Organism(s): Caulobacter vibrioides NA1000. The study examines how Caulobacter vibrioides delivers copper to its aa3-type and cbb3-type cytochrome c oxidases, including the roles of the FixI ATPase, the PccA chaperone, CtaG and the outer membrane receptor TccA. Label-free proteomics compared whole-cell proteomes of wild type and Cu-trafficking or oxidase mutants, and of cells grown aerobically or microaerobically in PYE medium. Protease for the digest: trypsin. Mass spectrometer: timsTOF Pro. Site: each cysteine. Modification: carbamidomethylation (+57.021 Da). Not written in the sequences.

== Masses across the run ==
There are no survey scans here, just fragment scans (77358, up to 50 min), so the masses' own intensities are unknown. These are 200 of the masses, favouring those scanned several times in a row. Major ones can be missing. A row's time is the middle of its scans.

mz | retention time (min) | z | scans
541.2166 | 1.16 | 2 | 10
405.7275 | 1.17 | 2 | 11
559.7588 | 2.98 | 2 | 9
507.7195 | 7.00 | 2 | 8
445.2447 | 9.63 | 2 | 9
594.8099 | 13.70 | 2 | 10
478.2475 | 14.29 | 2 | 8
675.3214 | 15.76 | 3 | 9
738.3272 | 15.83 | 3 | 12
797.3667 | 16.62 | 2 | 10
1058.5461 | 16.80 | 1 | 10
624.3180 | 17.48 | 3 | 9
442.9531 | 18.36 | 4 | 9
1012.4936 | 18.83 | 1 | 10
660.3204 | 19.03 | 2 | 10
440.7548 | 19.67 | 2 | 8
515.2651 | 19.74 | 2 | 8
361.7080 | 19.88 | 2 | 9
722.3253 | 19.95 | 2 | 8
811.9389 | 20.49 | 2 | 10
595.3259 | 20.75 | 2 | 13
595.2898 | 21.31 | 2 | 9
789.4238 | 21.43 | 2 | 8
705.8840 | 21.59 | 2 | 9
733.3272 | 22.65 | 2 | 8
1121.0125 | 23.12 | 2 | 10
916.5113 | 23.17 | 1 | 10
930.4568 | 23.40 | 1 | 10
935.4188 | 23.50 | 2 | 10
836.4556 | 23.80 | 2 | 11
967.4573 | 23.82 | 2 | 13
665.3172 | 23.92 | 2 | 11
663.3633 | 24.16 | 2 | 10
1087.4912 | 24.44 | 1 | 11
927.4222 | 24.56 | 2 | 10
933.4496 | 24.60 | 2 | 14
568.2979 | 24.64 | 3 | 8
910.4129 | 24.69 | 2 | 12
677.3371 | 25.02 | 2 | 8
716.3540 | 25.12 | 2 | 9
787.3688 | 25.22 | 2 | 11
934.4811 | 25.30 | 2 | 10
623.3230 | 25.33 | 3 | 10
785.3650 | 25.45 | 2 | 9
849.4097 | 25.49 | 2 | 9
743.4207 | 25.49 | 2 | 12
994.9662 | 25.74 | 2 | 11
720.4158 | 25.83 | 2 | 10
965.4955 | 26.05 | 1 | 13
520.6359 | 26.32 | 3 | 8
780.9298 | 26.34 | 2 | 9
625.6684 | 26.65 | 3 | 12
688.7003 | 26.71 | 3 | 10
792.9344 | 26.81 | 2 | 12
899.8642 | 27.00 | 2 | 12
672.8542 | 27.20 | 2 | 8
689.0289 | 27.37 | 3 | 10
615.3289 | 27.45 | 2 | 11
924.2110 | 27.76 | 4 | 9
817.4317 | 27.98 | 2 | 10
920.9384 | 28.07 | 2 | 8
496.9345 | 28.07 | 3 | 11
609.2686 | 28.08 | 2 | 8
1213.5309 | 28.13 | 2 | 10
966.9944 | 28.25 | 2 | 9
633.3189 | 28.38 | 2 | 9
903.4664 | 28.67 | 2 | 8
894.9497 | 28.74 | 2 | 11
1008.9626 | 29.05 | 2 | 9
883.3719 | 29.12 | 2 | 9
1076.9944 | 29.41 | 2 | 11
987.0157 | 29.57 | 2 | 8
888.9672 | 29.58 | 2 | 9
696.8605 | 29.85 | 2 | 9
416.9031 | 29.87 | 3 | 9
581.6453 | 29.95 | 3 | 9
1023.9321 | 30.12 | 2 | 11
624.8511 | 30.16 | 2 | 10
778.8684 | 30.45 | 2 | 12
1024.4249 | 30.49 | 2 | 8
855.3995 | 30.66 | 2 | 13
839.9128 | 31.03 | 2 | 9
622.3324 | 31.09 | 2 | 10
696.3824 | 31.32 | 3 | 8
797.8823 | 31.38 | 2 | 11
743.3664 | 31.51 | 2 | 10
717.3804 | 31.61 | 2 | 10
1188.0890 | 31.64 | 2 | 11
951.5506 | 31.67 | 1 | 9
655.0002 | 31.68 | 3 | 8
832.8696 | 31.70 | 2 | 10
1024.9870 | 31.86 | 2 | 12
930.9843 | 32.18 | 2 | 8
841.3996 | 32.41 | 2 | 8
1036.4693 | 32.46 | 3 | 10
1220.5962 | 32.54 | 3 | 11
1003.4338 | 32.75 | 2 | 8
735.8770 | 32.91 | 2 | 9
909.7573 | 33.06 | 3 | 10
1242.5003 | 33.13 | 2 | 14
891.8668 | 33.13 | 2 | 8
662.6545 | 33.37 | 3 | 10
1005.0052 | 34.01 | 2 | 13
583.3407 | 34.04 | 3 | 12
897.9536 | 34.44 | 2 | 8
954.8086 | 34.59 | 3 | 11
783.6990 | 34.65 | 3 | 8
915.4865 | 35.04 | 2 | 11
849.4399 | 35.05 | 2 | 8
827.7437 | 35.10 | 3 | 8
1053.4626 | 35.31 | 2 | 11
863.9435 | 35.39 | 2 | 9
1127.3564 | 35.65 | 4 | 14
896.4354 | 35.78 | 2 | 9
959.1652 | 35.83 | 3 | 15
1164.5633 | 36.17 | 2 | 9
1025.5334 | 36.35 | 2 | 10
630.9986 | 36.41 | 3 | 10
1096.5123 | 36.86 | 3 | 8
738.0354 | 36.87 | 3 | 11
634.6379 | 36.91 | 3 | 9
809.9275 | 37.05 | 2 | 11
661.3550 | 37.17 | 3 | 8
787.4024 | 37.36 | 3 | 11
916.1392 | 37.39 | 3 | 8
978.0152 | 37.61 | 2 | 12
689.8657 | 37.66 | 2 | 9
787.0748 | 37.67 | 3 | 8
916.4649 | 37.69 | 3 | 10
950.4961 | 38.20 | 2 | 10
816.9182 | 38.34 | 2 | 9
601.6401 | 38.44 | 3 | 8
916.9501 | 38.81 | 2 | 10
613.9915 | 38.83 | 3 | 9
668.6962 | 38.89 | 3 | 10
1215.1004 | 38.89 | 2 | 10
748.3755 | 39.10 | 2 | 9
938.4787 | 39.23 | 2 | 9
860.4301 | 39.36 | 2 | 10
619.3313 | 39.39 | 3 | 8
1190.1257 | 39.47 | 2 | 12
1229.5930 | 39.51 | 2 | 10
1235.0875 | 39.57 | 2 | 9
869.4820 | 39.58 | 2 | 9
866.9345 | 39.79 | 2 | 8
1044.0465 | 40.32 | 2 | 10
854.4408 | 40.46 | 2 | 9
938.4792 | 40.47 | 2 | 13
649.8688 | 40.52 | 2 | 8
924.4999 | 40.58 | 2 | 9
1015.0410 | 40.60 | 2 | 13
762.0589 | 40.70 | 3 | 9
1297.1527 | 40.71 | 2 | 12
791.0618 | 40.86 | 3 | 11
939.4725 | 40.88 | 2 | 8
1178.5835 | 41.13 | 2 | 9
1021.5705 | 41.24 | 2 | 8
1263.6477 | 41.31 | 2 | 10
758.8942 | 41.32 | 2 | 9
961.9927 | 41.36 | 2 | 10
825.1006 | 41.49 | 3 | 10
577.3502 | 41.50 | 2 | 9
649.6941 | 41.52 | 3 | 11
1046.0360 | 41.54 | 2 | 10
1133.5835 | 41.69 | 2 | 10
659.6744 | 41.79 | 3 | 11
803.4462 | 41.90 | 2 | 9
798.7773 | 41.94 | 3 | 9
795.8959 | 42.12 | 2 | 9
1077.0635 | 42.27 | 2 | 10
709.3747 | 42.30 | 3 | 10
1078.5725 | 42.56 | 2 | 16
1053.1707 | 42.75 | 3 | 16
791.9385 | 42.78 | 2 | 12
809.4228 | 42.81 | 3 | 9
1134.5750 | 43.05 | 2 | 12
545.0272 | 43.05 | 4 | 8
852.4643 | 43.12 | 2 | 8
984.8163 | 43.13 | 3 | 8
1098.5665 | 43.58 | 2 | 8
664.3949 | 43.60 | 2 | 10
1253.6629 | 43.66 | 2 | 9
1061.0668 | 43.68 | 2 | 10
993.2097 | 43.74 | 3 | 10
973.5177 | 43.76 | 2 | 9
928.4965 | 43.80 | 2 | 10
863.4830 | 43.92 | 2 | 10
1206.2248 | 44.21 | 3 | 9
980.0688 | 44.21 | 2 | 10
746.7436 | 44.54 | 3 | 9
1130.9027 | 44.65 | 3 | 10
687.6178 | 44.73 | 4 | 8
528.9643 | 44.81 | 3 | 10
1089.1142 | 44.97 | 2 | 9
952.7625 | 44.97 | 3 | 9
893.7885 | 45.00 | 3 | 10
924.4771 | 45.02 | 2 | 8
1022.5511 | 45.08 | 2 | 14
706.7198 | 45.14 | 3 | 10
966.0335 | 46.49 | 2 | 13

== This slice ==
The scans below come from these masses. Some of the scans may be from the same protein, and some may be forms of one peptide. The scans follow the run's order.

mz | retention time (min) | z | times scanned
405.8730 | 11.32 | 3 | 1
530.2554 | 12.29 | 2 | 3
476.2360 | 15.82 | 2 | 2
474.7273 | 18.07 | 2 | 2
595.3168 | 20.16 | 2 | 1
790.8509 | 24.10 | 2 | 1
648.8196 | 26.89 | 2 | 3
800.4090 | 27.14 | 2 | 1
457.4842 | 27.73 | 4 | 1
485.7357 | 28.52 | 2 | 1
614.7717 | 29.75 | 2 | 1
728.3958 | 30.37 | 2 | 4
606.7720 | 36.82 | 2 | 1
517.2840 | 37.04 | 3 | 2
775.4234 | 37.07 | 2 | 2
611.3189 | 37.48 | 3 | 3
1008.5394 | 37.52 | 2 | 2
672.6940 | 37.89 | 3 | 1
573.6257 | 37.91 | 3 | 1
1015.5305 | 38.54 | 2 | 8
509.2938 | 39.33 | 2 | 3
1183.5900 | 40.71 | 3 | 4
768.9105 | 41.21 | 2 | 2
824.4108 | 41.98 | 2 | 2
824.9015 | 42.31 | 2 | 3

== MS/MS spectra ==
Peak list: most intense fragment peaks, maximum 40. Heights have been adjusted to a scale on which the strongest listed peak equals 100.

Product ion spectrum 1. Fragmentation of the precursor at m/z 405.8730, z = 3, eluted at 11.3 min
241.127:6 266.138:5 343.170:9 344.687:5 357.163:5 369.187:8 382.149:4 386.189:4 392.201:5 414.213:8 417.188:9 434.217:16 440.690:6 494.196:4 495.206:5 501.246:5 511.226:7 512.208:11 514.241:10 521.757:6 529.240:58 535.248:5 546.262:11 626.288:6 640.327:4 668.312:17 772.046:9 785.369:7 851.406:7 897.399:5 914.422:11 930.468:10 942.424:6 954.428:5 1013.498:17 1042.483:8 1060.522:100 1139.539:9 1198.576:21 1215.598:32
Marked peaks: 434.217 = y3 +CVR; 266.138 = y4++ +P; 930.468 = y7 +QDR; 414.213 = b3 +REQ; 529.240 = b4 +D; 343.170 = b5++ +R; 942.424 = b7 +PC; 417.188 = y3-NH3; 514.241 = y4-NH3; 785.369 = y6-NH3; 1042.483 = y8-NH3; 511.226 = b4-H2O; 512.208 = b4-NH3; 668.312 = b5-NH3; 501.246 = a4; 1215.598 = prec; 369.187 = int. DRP
Proposed peptide: REQDRPCVR 0.99
Protein: Phosphomethylpyrimidine synthase (thiC, B8GX84)

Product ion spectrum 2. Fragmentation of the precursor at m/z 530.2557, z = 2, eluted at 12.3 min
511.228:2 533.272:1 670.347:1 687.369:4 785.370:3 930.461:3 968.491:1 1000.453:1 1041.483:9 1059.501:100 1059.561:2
Marked peaks: 687.369 = y5; 930.461 = y7 +QD; 670.347 = y5-NH3; 785.370 = y6-NH3; 511.228 = b4-H2O; 1059.501 = prec
Proposed peptide: EQDRPCVR 0.90
Protein: Phosphomethylpyrimidine synthase (thiC, B8GX84)

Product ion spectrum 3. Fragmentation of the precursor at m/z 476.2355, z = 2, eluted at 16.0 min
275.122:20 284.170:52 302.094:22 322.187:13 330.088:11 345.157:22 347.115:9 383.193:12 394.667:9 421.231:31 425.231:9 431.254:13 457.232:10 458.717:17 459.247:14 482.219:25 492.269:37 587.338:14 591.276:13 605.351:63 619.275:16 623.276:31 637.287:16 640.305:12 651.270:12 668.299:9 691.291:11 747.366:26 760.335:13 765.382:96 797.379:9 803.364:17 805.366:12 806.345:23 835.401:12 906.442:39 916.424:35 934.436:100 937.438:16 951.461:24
Marked peaks: 284.170 = y2 +HK; 421.231 = y3 +H; 492.269 = y4 +A; 605.351 = y5 +L; 765.382 = y6 +C; 383.193 = y6++; 347.115 = b2 +WC; 668.299 = b5 +LAH; 805.366 = b6 +H; 640.305 = a5; 951.461 = prec; 322.187 = int. LAH; 345.157 = int. CLA; 459.247 = int. LAHH; 482.219 = int. CLAH
Proposed peptide: WCLAHHK 0.99
Protein: Phosphomethylpyrimidine synthase (thiC, B8GX84)

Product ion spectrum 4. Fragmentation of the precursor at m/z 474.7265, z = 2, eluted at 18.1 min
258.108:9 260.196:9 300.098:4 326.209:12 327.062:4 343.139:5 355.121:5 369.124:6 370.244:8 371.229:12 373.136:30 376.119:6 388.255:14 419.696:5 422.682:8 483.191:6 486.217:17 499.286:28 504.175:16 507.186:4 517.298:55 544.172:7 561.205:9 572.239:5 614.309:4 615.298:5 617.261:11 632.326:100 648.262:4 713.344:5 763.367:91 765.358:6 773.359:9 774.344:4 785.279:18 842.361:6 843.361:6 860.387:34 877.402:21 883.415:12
Marked peaks: 260.196 = y2 +LK; 388.255 = y3 +Q; 517.298 = y4 +E; 632.326 = y5 +D; 763.367 = y6 +M; 877.402 = y7 +N; 561.205 = b5; 370.244 = y3-H2O; 371.229 = y3-NH3; 499.286 = y4-H2O; 614.309 = y5-H2O; 615.298 = y5-NH3; 860.387 = y7-NH3; 300.098 = b3-NH3; 544.172 = b5-NH3; 258.108 = int. EQ; 373.136 = int. DEQ; 376.119 = int. MDE; 486.217 = int. DEQL; 504.175 = int. MDEQ
Proposed peptide: ANMDEQLK 0.99
Protein: Phosphomethylpyrimidine synthase (thiC, B8GX84)

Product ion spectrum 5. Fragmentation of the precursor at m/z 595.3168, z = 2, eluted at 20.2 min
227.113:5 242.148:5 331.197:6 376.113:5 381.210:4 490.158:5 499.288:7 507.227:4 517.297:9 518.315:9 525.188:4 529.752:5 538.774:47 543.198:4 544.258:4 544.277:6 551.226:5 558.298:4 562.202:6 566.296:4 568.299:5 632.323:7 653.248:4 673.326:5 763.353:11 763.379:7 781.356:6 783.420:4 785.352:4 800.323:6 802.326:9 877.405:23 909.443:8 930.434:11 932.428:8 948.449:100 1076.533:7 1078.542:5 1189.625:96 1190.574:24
Relative to scan 4, this peptide measures about 241.18 Da heavier. The peaks in common include that scan's y4, y5, y6 and y7.
Marked peaks: 517.297 = y4; 632.323 = y5 +D; 763.353 = y6 +M; 877.405 = y7 +N; 948.449 = y8 +A; 1076.533 = y9 +K; 538.774 = y9++; 558.298 = b5; 673.326 = b6 +D; 930.434 = b8 +EQ; 499.288 = y4-H2O; 785.352 = b7-NH3; 1189.625 = prec; 242.148 = int. QL; 376.113 = int. MDE; 490.158 = int. NMDE
Proposed peptide: IKANMDEQLK 0.99
Protein: Phosphomethylpyrimidine synthase (thiC, B8GX84)

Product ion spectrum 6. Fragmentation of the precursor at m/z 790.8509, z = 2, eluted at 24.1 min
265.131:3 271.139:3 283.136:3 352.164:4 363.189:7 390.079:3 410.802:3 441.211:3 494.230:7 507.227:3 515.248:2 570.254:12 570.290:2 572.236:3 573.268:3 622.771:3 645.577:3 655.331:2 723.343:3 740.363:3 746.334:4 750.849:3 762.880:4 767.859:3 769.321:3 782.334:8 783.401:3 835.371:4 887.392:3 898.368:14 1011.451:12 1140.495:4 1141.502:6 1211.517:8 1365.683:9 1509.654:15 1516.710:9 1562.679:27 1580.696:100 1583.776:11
Marked peaks: 363.189 = y3 +SEK; 494.230 = y4 +M; 898.368 = y8; 1011.451 = y9 +L; 1140.495 = y10 +E; 1509.654 = y14; 441.211 = b5; 570.254 = b6 +E; 740.363 = b8 +LG; 887.392 = b9 +M(+15.99); 746.334 = y14-H2O++; 265.131 = b3-H2O; 352.164 = b4-H2O; 782.334 = prec-NH3++; 1580.696 = prec
Proposed peptide: APNSAELGM(+15.99)AEMSEK 0.99
Protein: Phosphomethylpyrimidine synthase (thiC, B8GX84)

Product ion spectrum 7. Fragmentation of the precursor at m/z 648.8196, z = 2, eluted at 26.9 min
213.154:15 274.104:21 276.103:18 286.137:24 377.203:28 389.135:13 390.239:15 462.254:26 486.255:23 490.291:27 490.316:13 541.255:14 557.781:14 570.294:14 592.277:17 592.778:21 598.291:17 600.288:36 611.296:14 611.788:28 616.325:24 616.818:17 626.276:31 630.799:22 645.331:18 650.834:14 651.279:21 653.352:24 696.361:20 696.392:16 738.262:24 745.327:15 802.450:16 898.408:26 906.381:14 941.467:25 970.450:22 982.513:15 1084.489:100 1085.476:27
Marked peaks: 377.203 = y3 +KTE; 490.291 = y4 +L; 653.352 = y5 +Y; 982.513 = y8 +SEI; 626.276 = b6-H2O
Proposed peptide: EQGSEIYLKTE 0.90
Protein: Phosphomethylpyrimidine synthase (thiC, B8GX84)

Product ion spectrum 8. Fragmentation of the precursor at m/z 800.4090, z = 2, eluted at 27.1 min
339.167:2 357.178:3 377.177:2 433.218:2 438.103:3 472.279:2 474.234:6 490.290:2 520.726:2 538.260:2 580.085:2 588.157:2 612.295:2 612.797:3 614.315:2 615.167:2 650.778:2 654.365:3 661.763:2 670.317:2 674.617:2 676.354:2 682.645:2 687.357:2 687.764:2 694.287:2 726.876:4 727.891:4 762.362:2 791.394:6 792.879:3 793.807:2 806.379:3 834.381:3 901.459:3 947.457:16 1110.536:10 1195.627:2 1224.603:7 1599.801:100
Marked peaks: 490.290 = y4; 433.218 = b3 +FRE; 834.381 = b7; 947.457 = b8 +I; 474.234 = b8++; 1110.536 = b9 +Y; 612.295 = b10++ +L; 676.354 = b11++ +K; 726.876 = b12++ +T; 472.279 = y4-H2O; 806.379 = a7; 791.394 = prec-H2O++; 1599.801 = prec; 612.797 = b10++ isotope
Proposed peptide: FREQGSEIYLKTE 0.99
Protein: Phosphomethylpyrimidine synthase (thiC, B8GX84)

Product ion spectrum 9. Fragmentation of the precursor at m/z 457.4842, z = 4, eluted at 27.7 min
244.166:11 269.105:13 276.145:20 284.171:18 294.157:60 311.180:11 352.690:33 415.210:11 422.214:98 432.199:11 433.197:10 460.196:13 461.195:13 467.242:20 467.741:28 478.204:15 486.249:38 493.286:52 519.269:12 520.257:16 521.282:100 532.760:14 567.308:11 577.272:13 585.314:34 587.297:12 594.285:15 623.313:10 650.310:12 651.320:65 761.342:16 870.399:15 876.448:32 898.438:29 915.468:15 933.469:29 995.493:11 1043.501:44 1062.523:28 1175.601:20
Marked peaks: 284.171 = y2 +HK; 415.210 = y3 +M; 486.249 = y4 +A; 585.314 = y5 +V; 876.448 = y8 +PGH; 933.469 = y9 +G; 467.242 = y9++; 1062.523 = y10 +E; 1175.601 = y11 +I; 294.157 = b3 +HGV; 422.214 = b4 +Q; 521.282 = b5 +V; 276.145 = b3-H2O; 493.286 = a5; 269.105 = int. MH
Proposed peptide: HGVQVMIEGPGHVAMHK 0.99
Protein: Phosphomethylpyrimidine synthase (thiC, B8GX84)

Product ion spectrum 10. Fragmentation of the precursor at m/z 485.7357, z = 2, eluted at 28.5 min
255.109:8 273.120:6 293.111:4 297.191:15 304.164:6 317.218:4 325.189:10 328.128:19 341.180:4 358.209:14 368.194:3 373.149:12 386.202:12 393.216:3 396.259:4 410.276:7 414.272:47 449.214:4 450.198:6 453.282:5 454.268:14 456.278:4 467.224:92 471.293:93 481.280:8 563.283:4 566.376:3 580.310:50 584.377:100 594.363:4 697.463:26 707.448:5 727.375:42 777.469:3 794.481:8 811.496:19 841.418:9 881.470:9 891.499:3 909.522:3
Marked peaks: 304.164 = y2 +ER; 467.224 = y3 +Y; 580.310 = y4 +L; 727.375 = y5 +F; 841.418 = y6 +N; 449.214 = y3-H2O; 450.198 = y3-NH3; 563.283 = y4-NH3; 373.149 = b3-H2O
Proposed peptide: ENFLYER 0.99
Protein: Phosphomethylpyrimidine synthase (thiC, B8GX84)
Likely co-fragmented peptide: ASNIIGPGLK (2+), giving 273.120 = b3; 317.218 = y3; 386.202 = b4; 414.272 = y4; 471.293 = y5; 584.377 = y6; 697.463 = y7

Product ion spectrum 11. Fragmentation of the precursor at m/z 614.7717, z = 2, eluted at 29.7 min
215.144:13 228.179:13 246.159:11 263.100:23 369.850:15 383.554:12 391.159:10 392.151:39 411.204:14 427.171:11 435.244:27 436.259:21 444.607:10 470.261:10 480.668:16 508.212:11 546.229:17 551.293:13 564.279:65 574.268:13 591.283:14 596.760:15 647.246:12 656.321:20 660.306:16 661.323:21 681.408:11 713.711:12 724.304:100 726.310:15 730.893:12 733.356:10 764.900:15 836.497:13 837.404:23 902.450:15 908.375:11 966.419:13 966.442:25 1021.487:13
Marked peaks: 435.244 = y3 +IM(+15.99)R; 564.279 = y4 +E; 724.304 = y5 +C; 837.404 = y6 +I; 966.442 = y7 +E; 263.100 = b2 +FD; 392.151 = b3 +E; 647.246 = b5-H2O
Proposed peptide: FDEICEIM(+15.99)R 0.99
Protein: Phosphomethylpyrimidine synthase (thiC, B8GX84)

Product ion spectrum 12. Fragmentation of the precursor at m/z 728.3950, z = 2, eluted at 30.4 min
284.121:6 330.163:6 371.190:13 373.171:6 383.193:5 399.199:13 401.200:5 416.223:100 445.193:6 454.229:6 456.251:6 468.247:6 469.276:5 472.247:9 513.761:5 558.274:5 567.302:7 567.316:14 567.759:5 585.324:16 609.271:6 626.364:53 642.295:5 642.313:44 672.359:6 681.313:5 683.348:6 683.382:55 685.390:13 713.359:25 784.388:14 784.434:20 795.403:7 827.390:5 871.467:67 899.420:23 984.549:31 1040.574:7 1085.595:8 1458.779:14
Marked peaks: 416.223 = y4; 626.364 = y6 +PI; 683.382 = y7 +G; 784.434 = y8 +T; 871.467 = y9 +S; 984.549 = y10 +I; 1085.595 = y11 +T; 371.190 = b4; 472.247 = b5 +T; 585.324 = b6 +I; 672.359 = b7 +S; 1040.574 = b11; 399.199 = y4-NH3; 454.229 = b5-H2O; 567.316 = b6-H2O
Proposed peptide: AVAETISTGPIPGSR 0.99
Protein: Phosphomethylpyrimidine synthase (thiC, B8GX84)
Likely co-fragmented peptide: DLDTLDAAPPSDAR (2+), giving 445.193 = b4; 558.274 = b5; 713.359 = y7; 899.420 = y9

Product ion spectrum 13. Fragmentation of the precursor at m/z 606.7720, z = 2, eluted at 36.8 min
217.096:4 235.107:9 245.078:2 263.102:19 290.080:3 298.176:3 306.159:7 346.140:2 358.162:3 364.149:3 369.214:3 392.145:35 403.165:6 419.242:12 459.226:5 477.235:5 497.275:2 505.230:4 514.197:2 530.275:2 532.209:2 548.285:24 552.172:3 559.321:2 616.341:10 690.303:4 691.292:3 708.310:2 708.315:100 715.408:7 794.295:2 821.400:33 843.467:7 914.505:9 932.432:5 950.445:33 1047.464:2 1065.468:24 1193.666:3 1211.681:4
Relative to scan 11, this peptide measures about 16.00 Da lighter. The peaks in common include scan 11's b2 and b3. Shifted by that mass: that scan's y3 to 419.242, y4 to 548.285, y5 to 708.315, y6 to 821.400, y7 to 950.445.
Marked peaks: 306.159 = y2 +MR; 419.242 = y3 +I; 548.285 = y4 +E; 708.315 = y5 +C; 821.400 = y6 +I; 950.445 = y7 +E; 1065.468 = y8 +D; 263.102 = b2 +FD; 392.145 = b3 +E; 505.230 = b4 +I; 794.295 = b6 +CE; 530.275 = y4-H2O; 690.303 = y5-H2O; 691.292 = y5-NH3; 932.432 = y7-H2O; 1047.464 = y8-H2O; 235.107 = a2; 364.149 = a3; 477.235 = a4; 245.078 = int. DE; 290.080 = int. CE; 358.162 = int. DEI; 403.165 = int. EIC; 532.209 = int. EICE
Proposed peptide: FDEICEIMR 0.99
Protein: Phosphomethylpyrimidine synthase (thiC, B8GX84)

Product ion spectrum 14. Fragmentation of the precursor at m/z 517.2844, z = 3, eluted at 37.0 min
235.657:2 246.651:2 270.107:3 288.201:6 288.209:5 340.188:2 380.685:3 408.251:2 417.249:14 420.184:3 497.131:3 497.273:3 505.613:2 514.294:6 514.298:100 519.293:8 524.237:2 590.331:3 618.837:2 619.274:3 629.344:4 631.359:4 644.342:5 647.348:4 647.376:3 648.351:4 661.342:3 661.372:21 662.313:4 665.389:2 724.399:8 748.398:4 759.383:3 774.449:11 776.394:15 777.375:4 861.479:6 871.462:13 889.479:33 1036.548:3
Marked peaks: 288.201 = y2 +LR; 417.249 = y3 +E; 514.298 = y4 +P; 661.372 = y5 +F; 774.449 = y6 +L; 519.293 = b4; 590.331 = b5 +A; 647.348 = b6 +G; 776.394 = b7 +E; 889.479 = b8 +L; 1036.548 = b9 +F; 497.273 = y4-NH3; 644.342 = y5-NH3; 629.344 = b6-H2O; 871.462 = b8-H2O; 748.398 = a7; 861.479 = a8; 340.188 = int. PEL
Proposed peptide: KVYQAGELFPELR 0.99
Protein: Phosphomethylpyrimidine synthase (thiC, B8GX84)

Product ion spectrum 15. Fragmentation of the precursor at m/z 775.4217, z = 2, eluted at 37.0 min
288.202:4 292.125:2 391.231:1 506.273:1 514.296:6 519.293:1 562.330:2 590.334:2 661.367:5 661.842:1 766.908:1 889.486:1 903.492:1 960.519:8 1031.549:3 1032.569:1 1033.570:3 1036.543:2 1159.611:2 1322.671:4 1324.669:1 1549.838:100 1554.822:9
The same neutral mass as scan 14, in a different charge state and at about the same time. The peaks in common include that scan's b4, b5, b8, b9, y2, y4 and y5.
Marked peaks: 288.202 = y2 +LR; 514.296 = y4 +PE; 661.367 = y5 +F; 903.492 = y7 +EL; 960.519 = y8 +G; 1031.549 = y9 +A; 1159.611 = y10 +Q; 1322.671 = y11 +Y; 661.842 = y11++; 391.231 = b3 +KVY; 519.293 = b4 +Q; 590.334 = b5 +A; 889.486 = b8 +GEL; 1036.543 = b9 +F; 562.330 = a5; 766.908 = prec-NH3++; 1549.838 = prec
Proposed peptide: KVYQAGELFPELR 0.99
Protein: Phosphomethylpyrimidine synthase (thiC, B8GX84)

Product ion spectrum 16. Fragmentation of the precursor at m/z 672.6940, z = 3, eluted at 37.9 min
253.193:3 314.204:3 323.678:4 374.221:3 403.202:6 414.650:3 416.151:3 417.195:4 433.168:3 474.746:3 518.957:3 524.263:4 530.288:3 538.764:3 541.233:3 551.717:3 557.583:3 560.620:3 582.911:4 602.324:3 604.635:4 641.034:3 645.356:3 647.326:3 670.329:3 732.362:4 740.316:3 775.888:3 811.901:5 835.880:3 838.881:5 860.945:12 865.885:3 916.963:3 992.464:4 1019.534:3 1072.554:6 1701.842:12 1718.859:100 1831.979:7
Marked peaks: 1072.554 = y10; 775.888 = y14++; 1718.859 = y16 +PA; 1831.979 = y17 +I; 1701.842 = y16-NH3; 647.326 = int. PANINH
Proposed peptide: AIIPANINHGELEPMAIGR 0.60
Protein: Phosphomethylpyrimidine synthase (thiC, B8GX84), if the peptide is right

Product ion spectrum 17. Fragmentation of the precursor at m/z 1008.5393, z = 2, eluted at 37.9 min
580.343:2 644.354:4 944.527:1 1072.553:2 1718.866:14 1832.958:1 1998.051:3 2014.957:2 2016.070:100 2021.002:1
Marked peaks: 644.354 = y6; 1072.553 = y10; 1718.866 = y16; 580.343 = b6; 944.527 = b9 +INH; 2016.070 = prec
Proposed peptide: AIIPANINHGELEPMAIGR 0.60
Protein: Phosphomethylpyrimidine synthase (thiC, B8GX84), if the peptide is right

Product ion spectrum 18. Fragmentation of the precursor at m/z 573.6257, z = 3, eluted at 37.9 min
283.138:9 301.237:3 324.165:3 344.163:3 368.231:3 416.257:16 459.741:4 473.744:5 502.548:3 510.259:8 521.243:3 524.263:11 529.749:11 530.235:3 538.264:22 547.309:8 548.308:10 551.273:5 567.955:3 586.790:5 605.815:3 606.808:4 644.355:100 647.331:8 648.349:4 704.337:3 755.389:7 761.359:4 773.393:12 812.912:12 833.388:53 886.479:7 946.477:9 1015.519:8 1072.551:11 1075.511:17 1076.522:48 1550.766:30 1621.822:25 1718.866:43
Marked peaks: 416.257 = y4; 547.309 = y5 +M; 644.355 = y6 +P; 773.393 = y7 +E; 886.479 = y8 +L; 1015.519 = y9 +E; 1072.551 = y10 +G; 1550.766 = y14; 1621.822 = y15 +A; 283.138 = b3 +PAN; 510.259 = b5 +IN; 647.331 = b6 +H; 324.165 = b6++; 704.337 = b7 +G; 833.388 = b8 +E; 946.477 = b9 +L; 473.744 = b9++; 1075.511 = b10 +E; 538.264 = b10++; 586.790 = b11++ +P; 755.389 = y7-H2O; 344.163 = b7-NH3++; 529.749 = b10-NH3++; 567.955 = prec-NH3+++; 1718.866 = prec
Proposed peptide: PANINHGELEPMAIGR 0.99
Protein: Phosphomethylpyrimidine synthase (thiC, B8GX84)

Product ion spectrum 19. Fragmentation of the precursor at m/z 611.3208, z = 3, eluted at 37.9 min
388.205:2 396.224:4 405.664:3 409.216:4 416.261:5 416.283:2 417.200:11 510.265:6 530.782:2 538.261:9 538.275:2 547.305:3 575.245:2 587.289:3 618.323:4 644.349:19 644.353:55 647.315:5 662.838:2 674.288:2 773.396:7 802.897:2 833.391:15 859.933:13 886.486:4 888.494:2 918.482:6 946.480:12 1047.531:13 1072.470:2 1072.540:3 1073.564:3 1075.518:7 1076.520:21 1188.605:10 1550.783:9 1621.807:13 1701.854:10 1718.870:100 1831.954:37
Against scan 18, this peptide measures about 113.09 Da heavier. Shared peaks include scan 18's y4, y5, y6, y7, y8, y10, y14 and y15. Moved by the same mass: scan 18's b3 to 396.224 (b4 here), b8 to 946.480 (b9 here), b10 to 1188.605 (b11 here).
Marked peaks: 416.261 = y4; 547.305 = y5 +M; 644.353 = y6 +P; 773.396 = y7 +E; 886.486 = y8 +L; 1072.540 = y10 +GE; 1550.783 = y14; 1621.807 = y15 +A; 1718.870 = y16 +P; 859.933 = y16++; 396.224 = b4; 409.216 = b8++; 946.480 = b9 +E; 1188.605 = b11 +LE; 802.897 = y15-NH3++; 1701.854 = y16-NH3; 918.482 = a9; 1831.954 = prec; 510.265 = int. PANIN
Proposed peptide: IPANINHGELEPMAIGR 0.99
Protein: Phosphomethylpyrimidine synthase (thiC, B8GX84)

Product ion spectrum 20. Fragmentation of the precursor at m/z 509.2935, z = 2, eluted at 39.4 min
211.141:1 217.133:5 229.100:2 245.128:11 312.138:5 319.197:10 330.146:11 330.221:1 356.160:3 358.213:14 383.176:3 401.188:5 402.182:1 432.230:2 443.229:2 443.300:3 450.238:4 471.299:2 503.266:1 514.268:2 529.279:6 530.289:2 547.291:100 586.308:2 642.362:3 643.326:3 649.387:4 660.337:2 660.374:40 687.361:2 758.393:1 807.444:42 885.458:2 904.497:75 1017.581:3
Marked peaks: 319.197 = y3 +TAK; 450.238 = y4 +M; 547.291 = y5 +P; 660.374 = y6 +I; 807.444 = y7 +F; 904.497 = y8 +P; 211.141 = b2 +LP; 358.213 = b3 +F; 471.299 = b4 +I; 432.230 = y4-H2O; 529.279 = y5-H2O; 642.362 = y6-H2O; 330.221 = a3; 443.300 = a4; 1017.581 = prec; 217.133 = int. PF-CO; 229.100 = int. PM; 245.128 = int. PF; 312.138 = int. PMT-H2O; 330.146 = int. PMT; 401.188 = int. PMTA; 443.229 = int. IPMT; 586.308 = int. PFIPM
Proposed peptide: LPFIPMTAK 0.99
Protein: Phosphomethylpyrimidine synthase (thiC, B8GX84)

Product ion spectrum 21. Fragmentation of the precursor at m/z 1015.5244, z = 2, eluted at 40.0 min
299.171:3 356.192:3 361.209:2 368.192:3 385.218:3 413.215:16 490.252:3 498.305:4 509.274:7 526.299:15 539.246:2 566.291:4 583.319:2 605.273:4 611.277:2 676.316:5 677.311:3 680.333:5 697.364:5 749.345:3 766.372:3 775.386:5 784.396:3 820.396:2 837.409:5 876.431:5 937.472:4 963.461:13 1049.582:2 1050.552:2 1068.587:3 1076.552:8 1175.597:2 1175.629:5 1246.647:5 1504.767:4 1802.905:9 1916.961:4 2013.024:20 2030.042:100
Marked peaks: 361.209 = y3 +VDK; 490.252 = y4 +E; 605.273 = y5 +D; 676.316 = y6 +A; 775.386 = y7 +V; 876.431 = y8 +T; 963.461 = y9 +S; 1076.552 = y10 +L; 1175.629 = y11 +V; 1246.647 = y12 +A; 1504.767 = y15 +GNS; 1802.905 = y18 +ANI; 1916.961 = y19 +N; 299.171 = b3 +INA; 413.215 = b4 +N; 526.299 = b5 +I; 583.319 = b6 +G; 697.364 = b7 +N; 784.396 = b8 +S; 509.274 = b5-NH3; 566.291 = b6-NH3; 680.333 = b7-NH3; 937.472 = b10-NH3; 1049.582 = b11-H2O; 1050.552 = b11-NH3; 385.218 = a4; 498.305 = a5; 2030.042 = prec; 356.192 = int. ANIG
Proposed peptide: INANIGNSAVLSTVADEVDK 0.99
Protein: Phosphomethylpyrimidine synthase (thiC, B8GX84)

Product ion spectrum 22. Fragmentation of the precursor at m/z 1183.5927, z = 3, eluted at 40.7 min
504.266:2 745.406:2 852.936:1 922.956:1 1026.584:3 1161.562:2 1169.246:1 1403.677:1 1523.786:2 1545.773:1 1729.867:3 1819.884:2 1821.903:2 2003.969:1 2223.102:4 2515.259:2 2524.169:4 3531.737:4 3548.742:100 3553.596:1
Marked peaks: 504.266 = y4; 745.406 = y6 +QI; 1026.584 = y9 +PAI; 1545.773 = y14; 1729.867 = y16 +PS; 922.956 = y17++ +D; 2515.259 = y23; 852.936 = b16++; 1819.884 = b17 +D; 2003.969 = b19 +PS; 1523.786 = b15-H2O; 3548.742 = prec
Proposed peptide: EVAVHPSANEPPVTIYDPSGPYSDPAIQIDIEK 0.60
Protein: Phosphomethylpyrimidine synthase (thiC, B8GX84), if the peptide is right

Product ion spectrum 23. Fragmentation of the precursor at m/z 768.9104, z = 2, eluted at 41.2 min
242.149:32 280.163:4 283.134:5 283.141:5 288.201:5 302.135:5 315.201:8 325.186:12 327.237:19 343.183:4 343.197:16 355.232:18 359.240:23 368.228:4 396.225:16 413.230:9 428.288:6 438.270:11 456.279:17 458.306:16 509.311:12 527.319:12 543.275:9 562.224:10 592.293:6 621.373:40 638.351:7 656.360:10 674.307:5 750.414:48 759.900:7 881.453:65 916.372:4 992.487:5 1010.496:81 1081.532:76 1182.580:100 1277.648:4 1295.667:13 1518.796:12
Marked peaks: 288.201 = y2 +IR; 359.240 = y3 +A; 458.306 = y4 +V; 621.373 = y5 +Y; 750.414 = y6 +E; 881.453 = y7 +M; 1010.496 = y8 +E; 1081.532 = y9 +A; 1182.580 = y10 +T; 1295.667 = y11 +I; 242.149 = b3 +AGI; 355.232 = b4 +I; 456.279 = b5 +T; 527.319 = b6 +A; 656.360 = b7 +E; 992.487 = y8-H2O; 1277.648 = y11-H2O; 438.270 = b5-H2O; 509.311 = b6-H2O; 638.351 = b7-H2O; 327.237 = a4; 428.288 = a5; 759.900 = prec-H2O++; 302.135 = int. TAE
Proposed peptide: AGIITAEMEYVAIR 0.99
Protein: Phosphomethylpyrimidine synthase (thiC, B8GX84)

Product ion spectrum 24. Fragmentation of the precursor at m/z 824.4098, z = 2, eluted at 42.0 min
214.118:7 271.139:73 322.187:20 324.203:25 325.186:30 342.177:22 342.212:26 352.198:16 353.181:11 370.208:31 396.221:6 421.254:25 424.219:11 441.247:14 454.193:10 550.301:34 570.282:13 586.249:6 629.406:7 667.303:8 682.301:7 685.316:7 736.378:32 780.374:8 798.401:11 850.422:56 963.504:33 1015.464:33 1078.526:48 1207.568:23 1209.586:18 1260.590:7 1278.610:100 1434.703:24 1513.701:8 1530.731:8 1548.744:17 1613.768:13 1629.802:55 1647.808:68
Marked peaks: 322.187 = y2 +FR; 421.254 = y3 +V; 550.301 = y4 +E; 736.378 = y5 +W; 850.422 = y6 +N; 963.504 = y7 +L; 1078.526 = y8 +D; 1207.568 = y9 +E; 1278.610 = y10 +A; 1434.703 = y12 +GV; 1548.744 = y13 +N; 214.118 = b2 +VN; 271.139 = b3 +G; 370.208 = b4 +V; 441.247 = b5 +A; 570.282 = b6 +E; 685.316 = b7 +D; 798.401 = b8 +L; 1260.590 = y10-H2O; 1530.731 = y13-H2O; 352.198 = b4-H2O; 353.181 = b4-NH3; 424.219 = b5-NH3; 667.303 = b7-H2O; 342.212 = a4; 1647.808 = prec; 342.177 = int. NGVA
Proposed peptide: VNGVAEDLNWEVFR 0.99
Protein: Phosphomethylpyrimidine synthase (thiC, B8GX84)

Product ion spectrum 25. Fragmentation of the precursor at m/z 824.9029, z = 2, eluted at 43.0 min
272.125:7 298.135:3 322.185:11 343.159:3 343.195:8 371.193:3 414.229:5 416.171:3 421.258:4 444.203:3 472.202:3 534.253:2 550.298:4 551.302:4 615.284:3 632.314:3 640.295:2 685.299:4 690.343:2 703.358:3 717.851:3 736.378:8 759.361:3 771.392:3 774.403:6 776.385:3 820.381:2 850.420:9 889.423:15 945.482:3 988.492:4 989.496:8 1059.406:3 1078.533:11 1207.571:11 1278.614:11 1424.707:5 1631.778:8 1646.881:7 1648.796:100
Compared with scan 24, the neutral mass is about 0.99 Da heavier. Recurring here: scan 24's y2, y3, y4, y5, y6, y8, y9 and y10. Moved by the same mass: scan 24's b3 to 272.125, b4 to 371.193.
Marked peaks: 322.185 = y2 +FR; 421.258 = y3 +V; 550.298 = y4 +E; 736.378 = y5 +W; 850.420 = y6 +N; 1078.533 = y8 +DL; 1207.571 = y9 +E; 1278.614 = y10 +A; 717.851 = y12++ +GV; 272.125 = b3 +VN(+0.98)G; 371.193 = b4 +V; 343.195 = a4; 1648.796 = prec; 343.159 = int. DLN; 472.202 = int. EDLN
Proposed peptide: VN(+0.98)GVAEDLNWEVFR 0.95
Protein: Phosphomethylpyrimidine synthase (thiC, B8GX84)

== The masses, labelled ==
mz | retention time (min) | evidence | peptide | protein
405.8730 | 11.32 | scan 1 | REQDRPCVR | thiC
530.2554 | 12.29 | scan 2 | EQDRPCVR | thiC
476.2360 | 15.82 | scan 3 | WCLAHHK | thiC
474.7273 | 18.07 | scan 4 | ANMDEQLK | thiC
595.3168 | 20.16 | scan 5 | IKANMDEQLK | thiC
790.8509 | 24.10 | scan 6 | APNSAELGM(+15.99)AEMSEK | thiC
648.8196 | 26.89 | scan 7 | EQGSEIYLKTE | thiC
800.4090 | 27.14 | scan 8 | FREQGSEIYLKTE | thiC
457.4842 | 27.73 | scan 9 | HGVQVMIEGPGHVAMHK | thiC
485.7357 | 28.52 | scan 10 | ENFLYER | thiC
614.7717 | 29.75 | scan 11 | FDEICEIM(+15.99)R | thiC
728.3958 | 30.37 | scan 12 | AVAETISTGPIPGSR | thiC
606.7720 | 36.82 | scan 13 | FDEICEIMR | thiC
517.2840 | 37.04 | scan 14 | KVYQAGELFPELR | thiC
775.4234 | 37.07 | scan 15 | KVYQAGELFPELR | thiC
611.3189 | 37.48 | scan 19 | IPANINHGELEPMAIGR | thiC
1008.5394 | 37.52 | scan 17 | AIIPANINHGELEPMAIGR (uncertain) | thiC, if the peptide is right
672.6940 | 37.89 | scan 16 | AIIPANINHGELEPMAIGR (uncertain) | thiC, if the peptide is right
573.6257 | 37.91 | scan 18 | PANINHGELEPMAIGR | thiC
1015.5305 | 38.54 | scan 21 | INANIGNSAVLSTVADEVDK | thiC
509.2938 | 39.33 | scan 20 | LPFIPMTAK | thiC
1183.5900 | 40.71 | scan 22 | EVAVHPSANEPPVTIYDPSGPYSDPAIQIDIEK (uncertain) | thiC, if the peptide is right
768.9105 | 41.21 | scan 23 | AGIITAEMEYVAIR | thiC
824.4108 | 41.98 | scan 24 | VNGVAEDLNWEVFR | thiC
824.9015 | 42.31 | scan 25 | VN(+0.98)GVAEDLNWEVFR | thiC

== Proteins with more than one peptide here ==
- Scans 1, 2, 3, 4, 5, 6, 7, 8, 9, 10, 11, 12, 13, 14, 15, 18, 19, 20, 21, 23, 24 and 25: 19 peptides of Phosphomethylpyrimidine synthase (thiC, B8GX84). These scans cover residues 9-36, 139-152, 157-165, 194-210, 216-235, 283-296, 318-326, 342-364, 406-432 and 585-612 of its 612 residues. Scans 16, 17 and 22 may belong here too.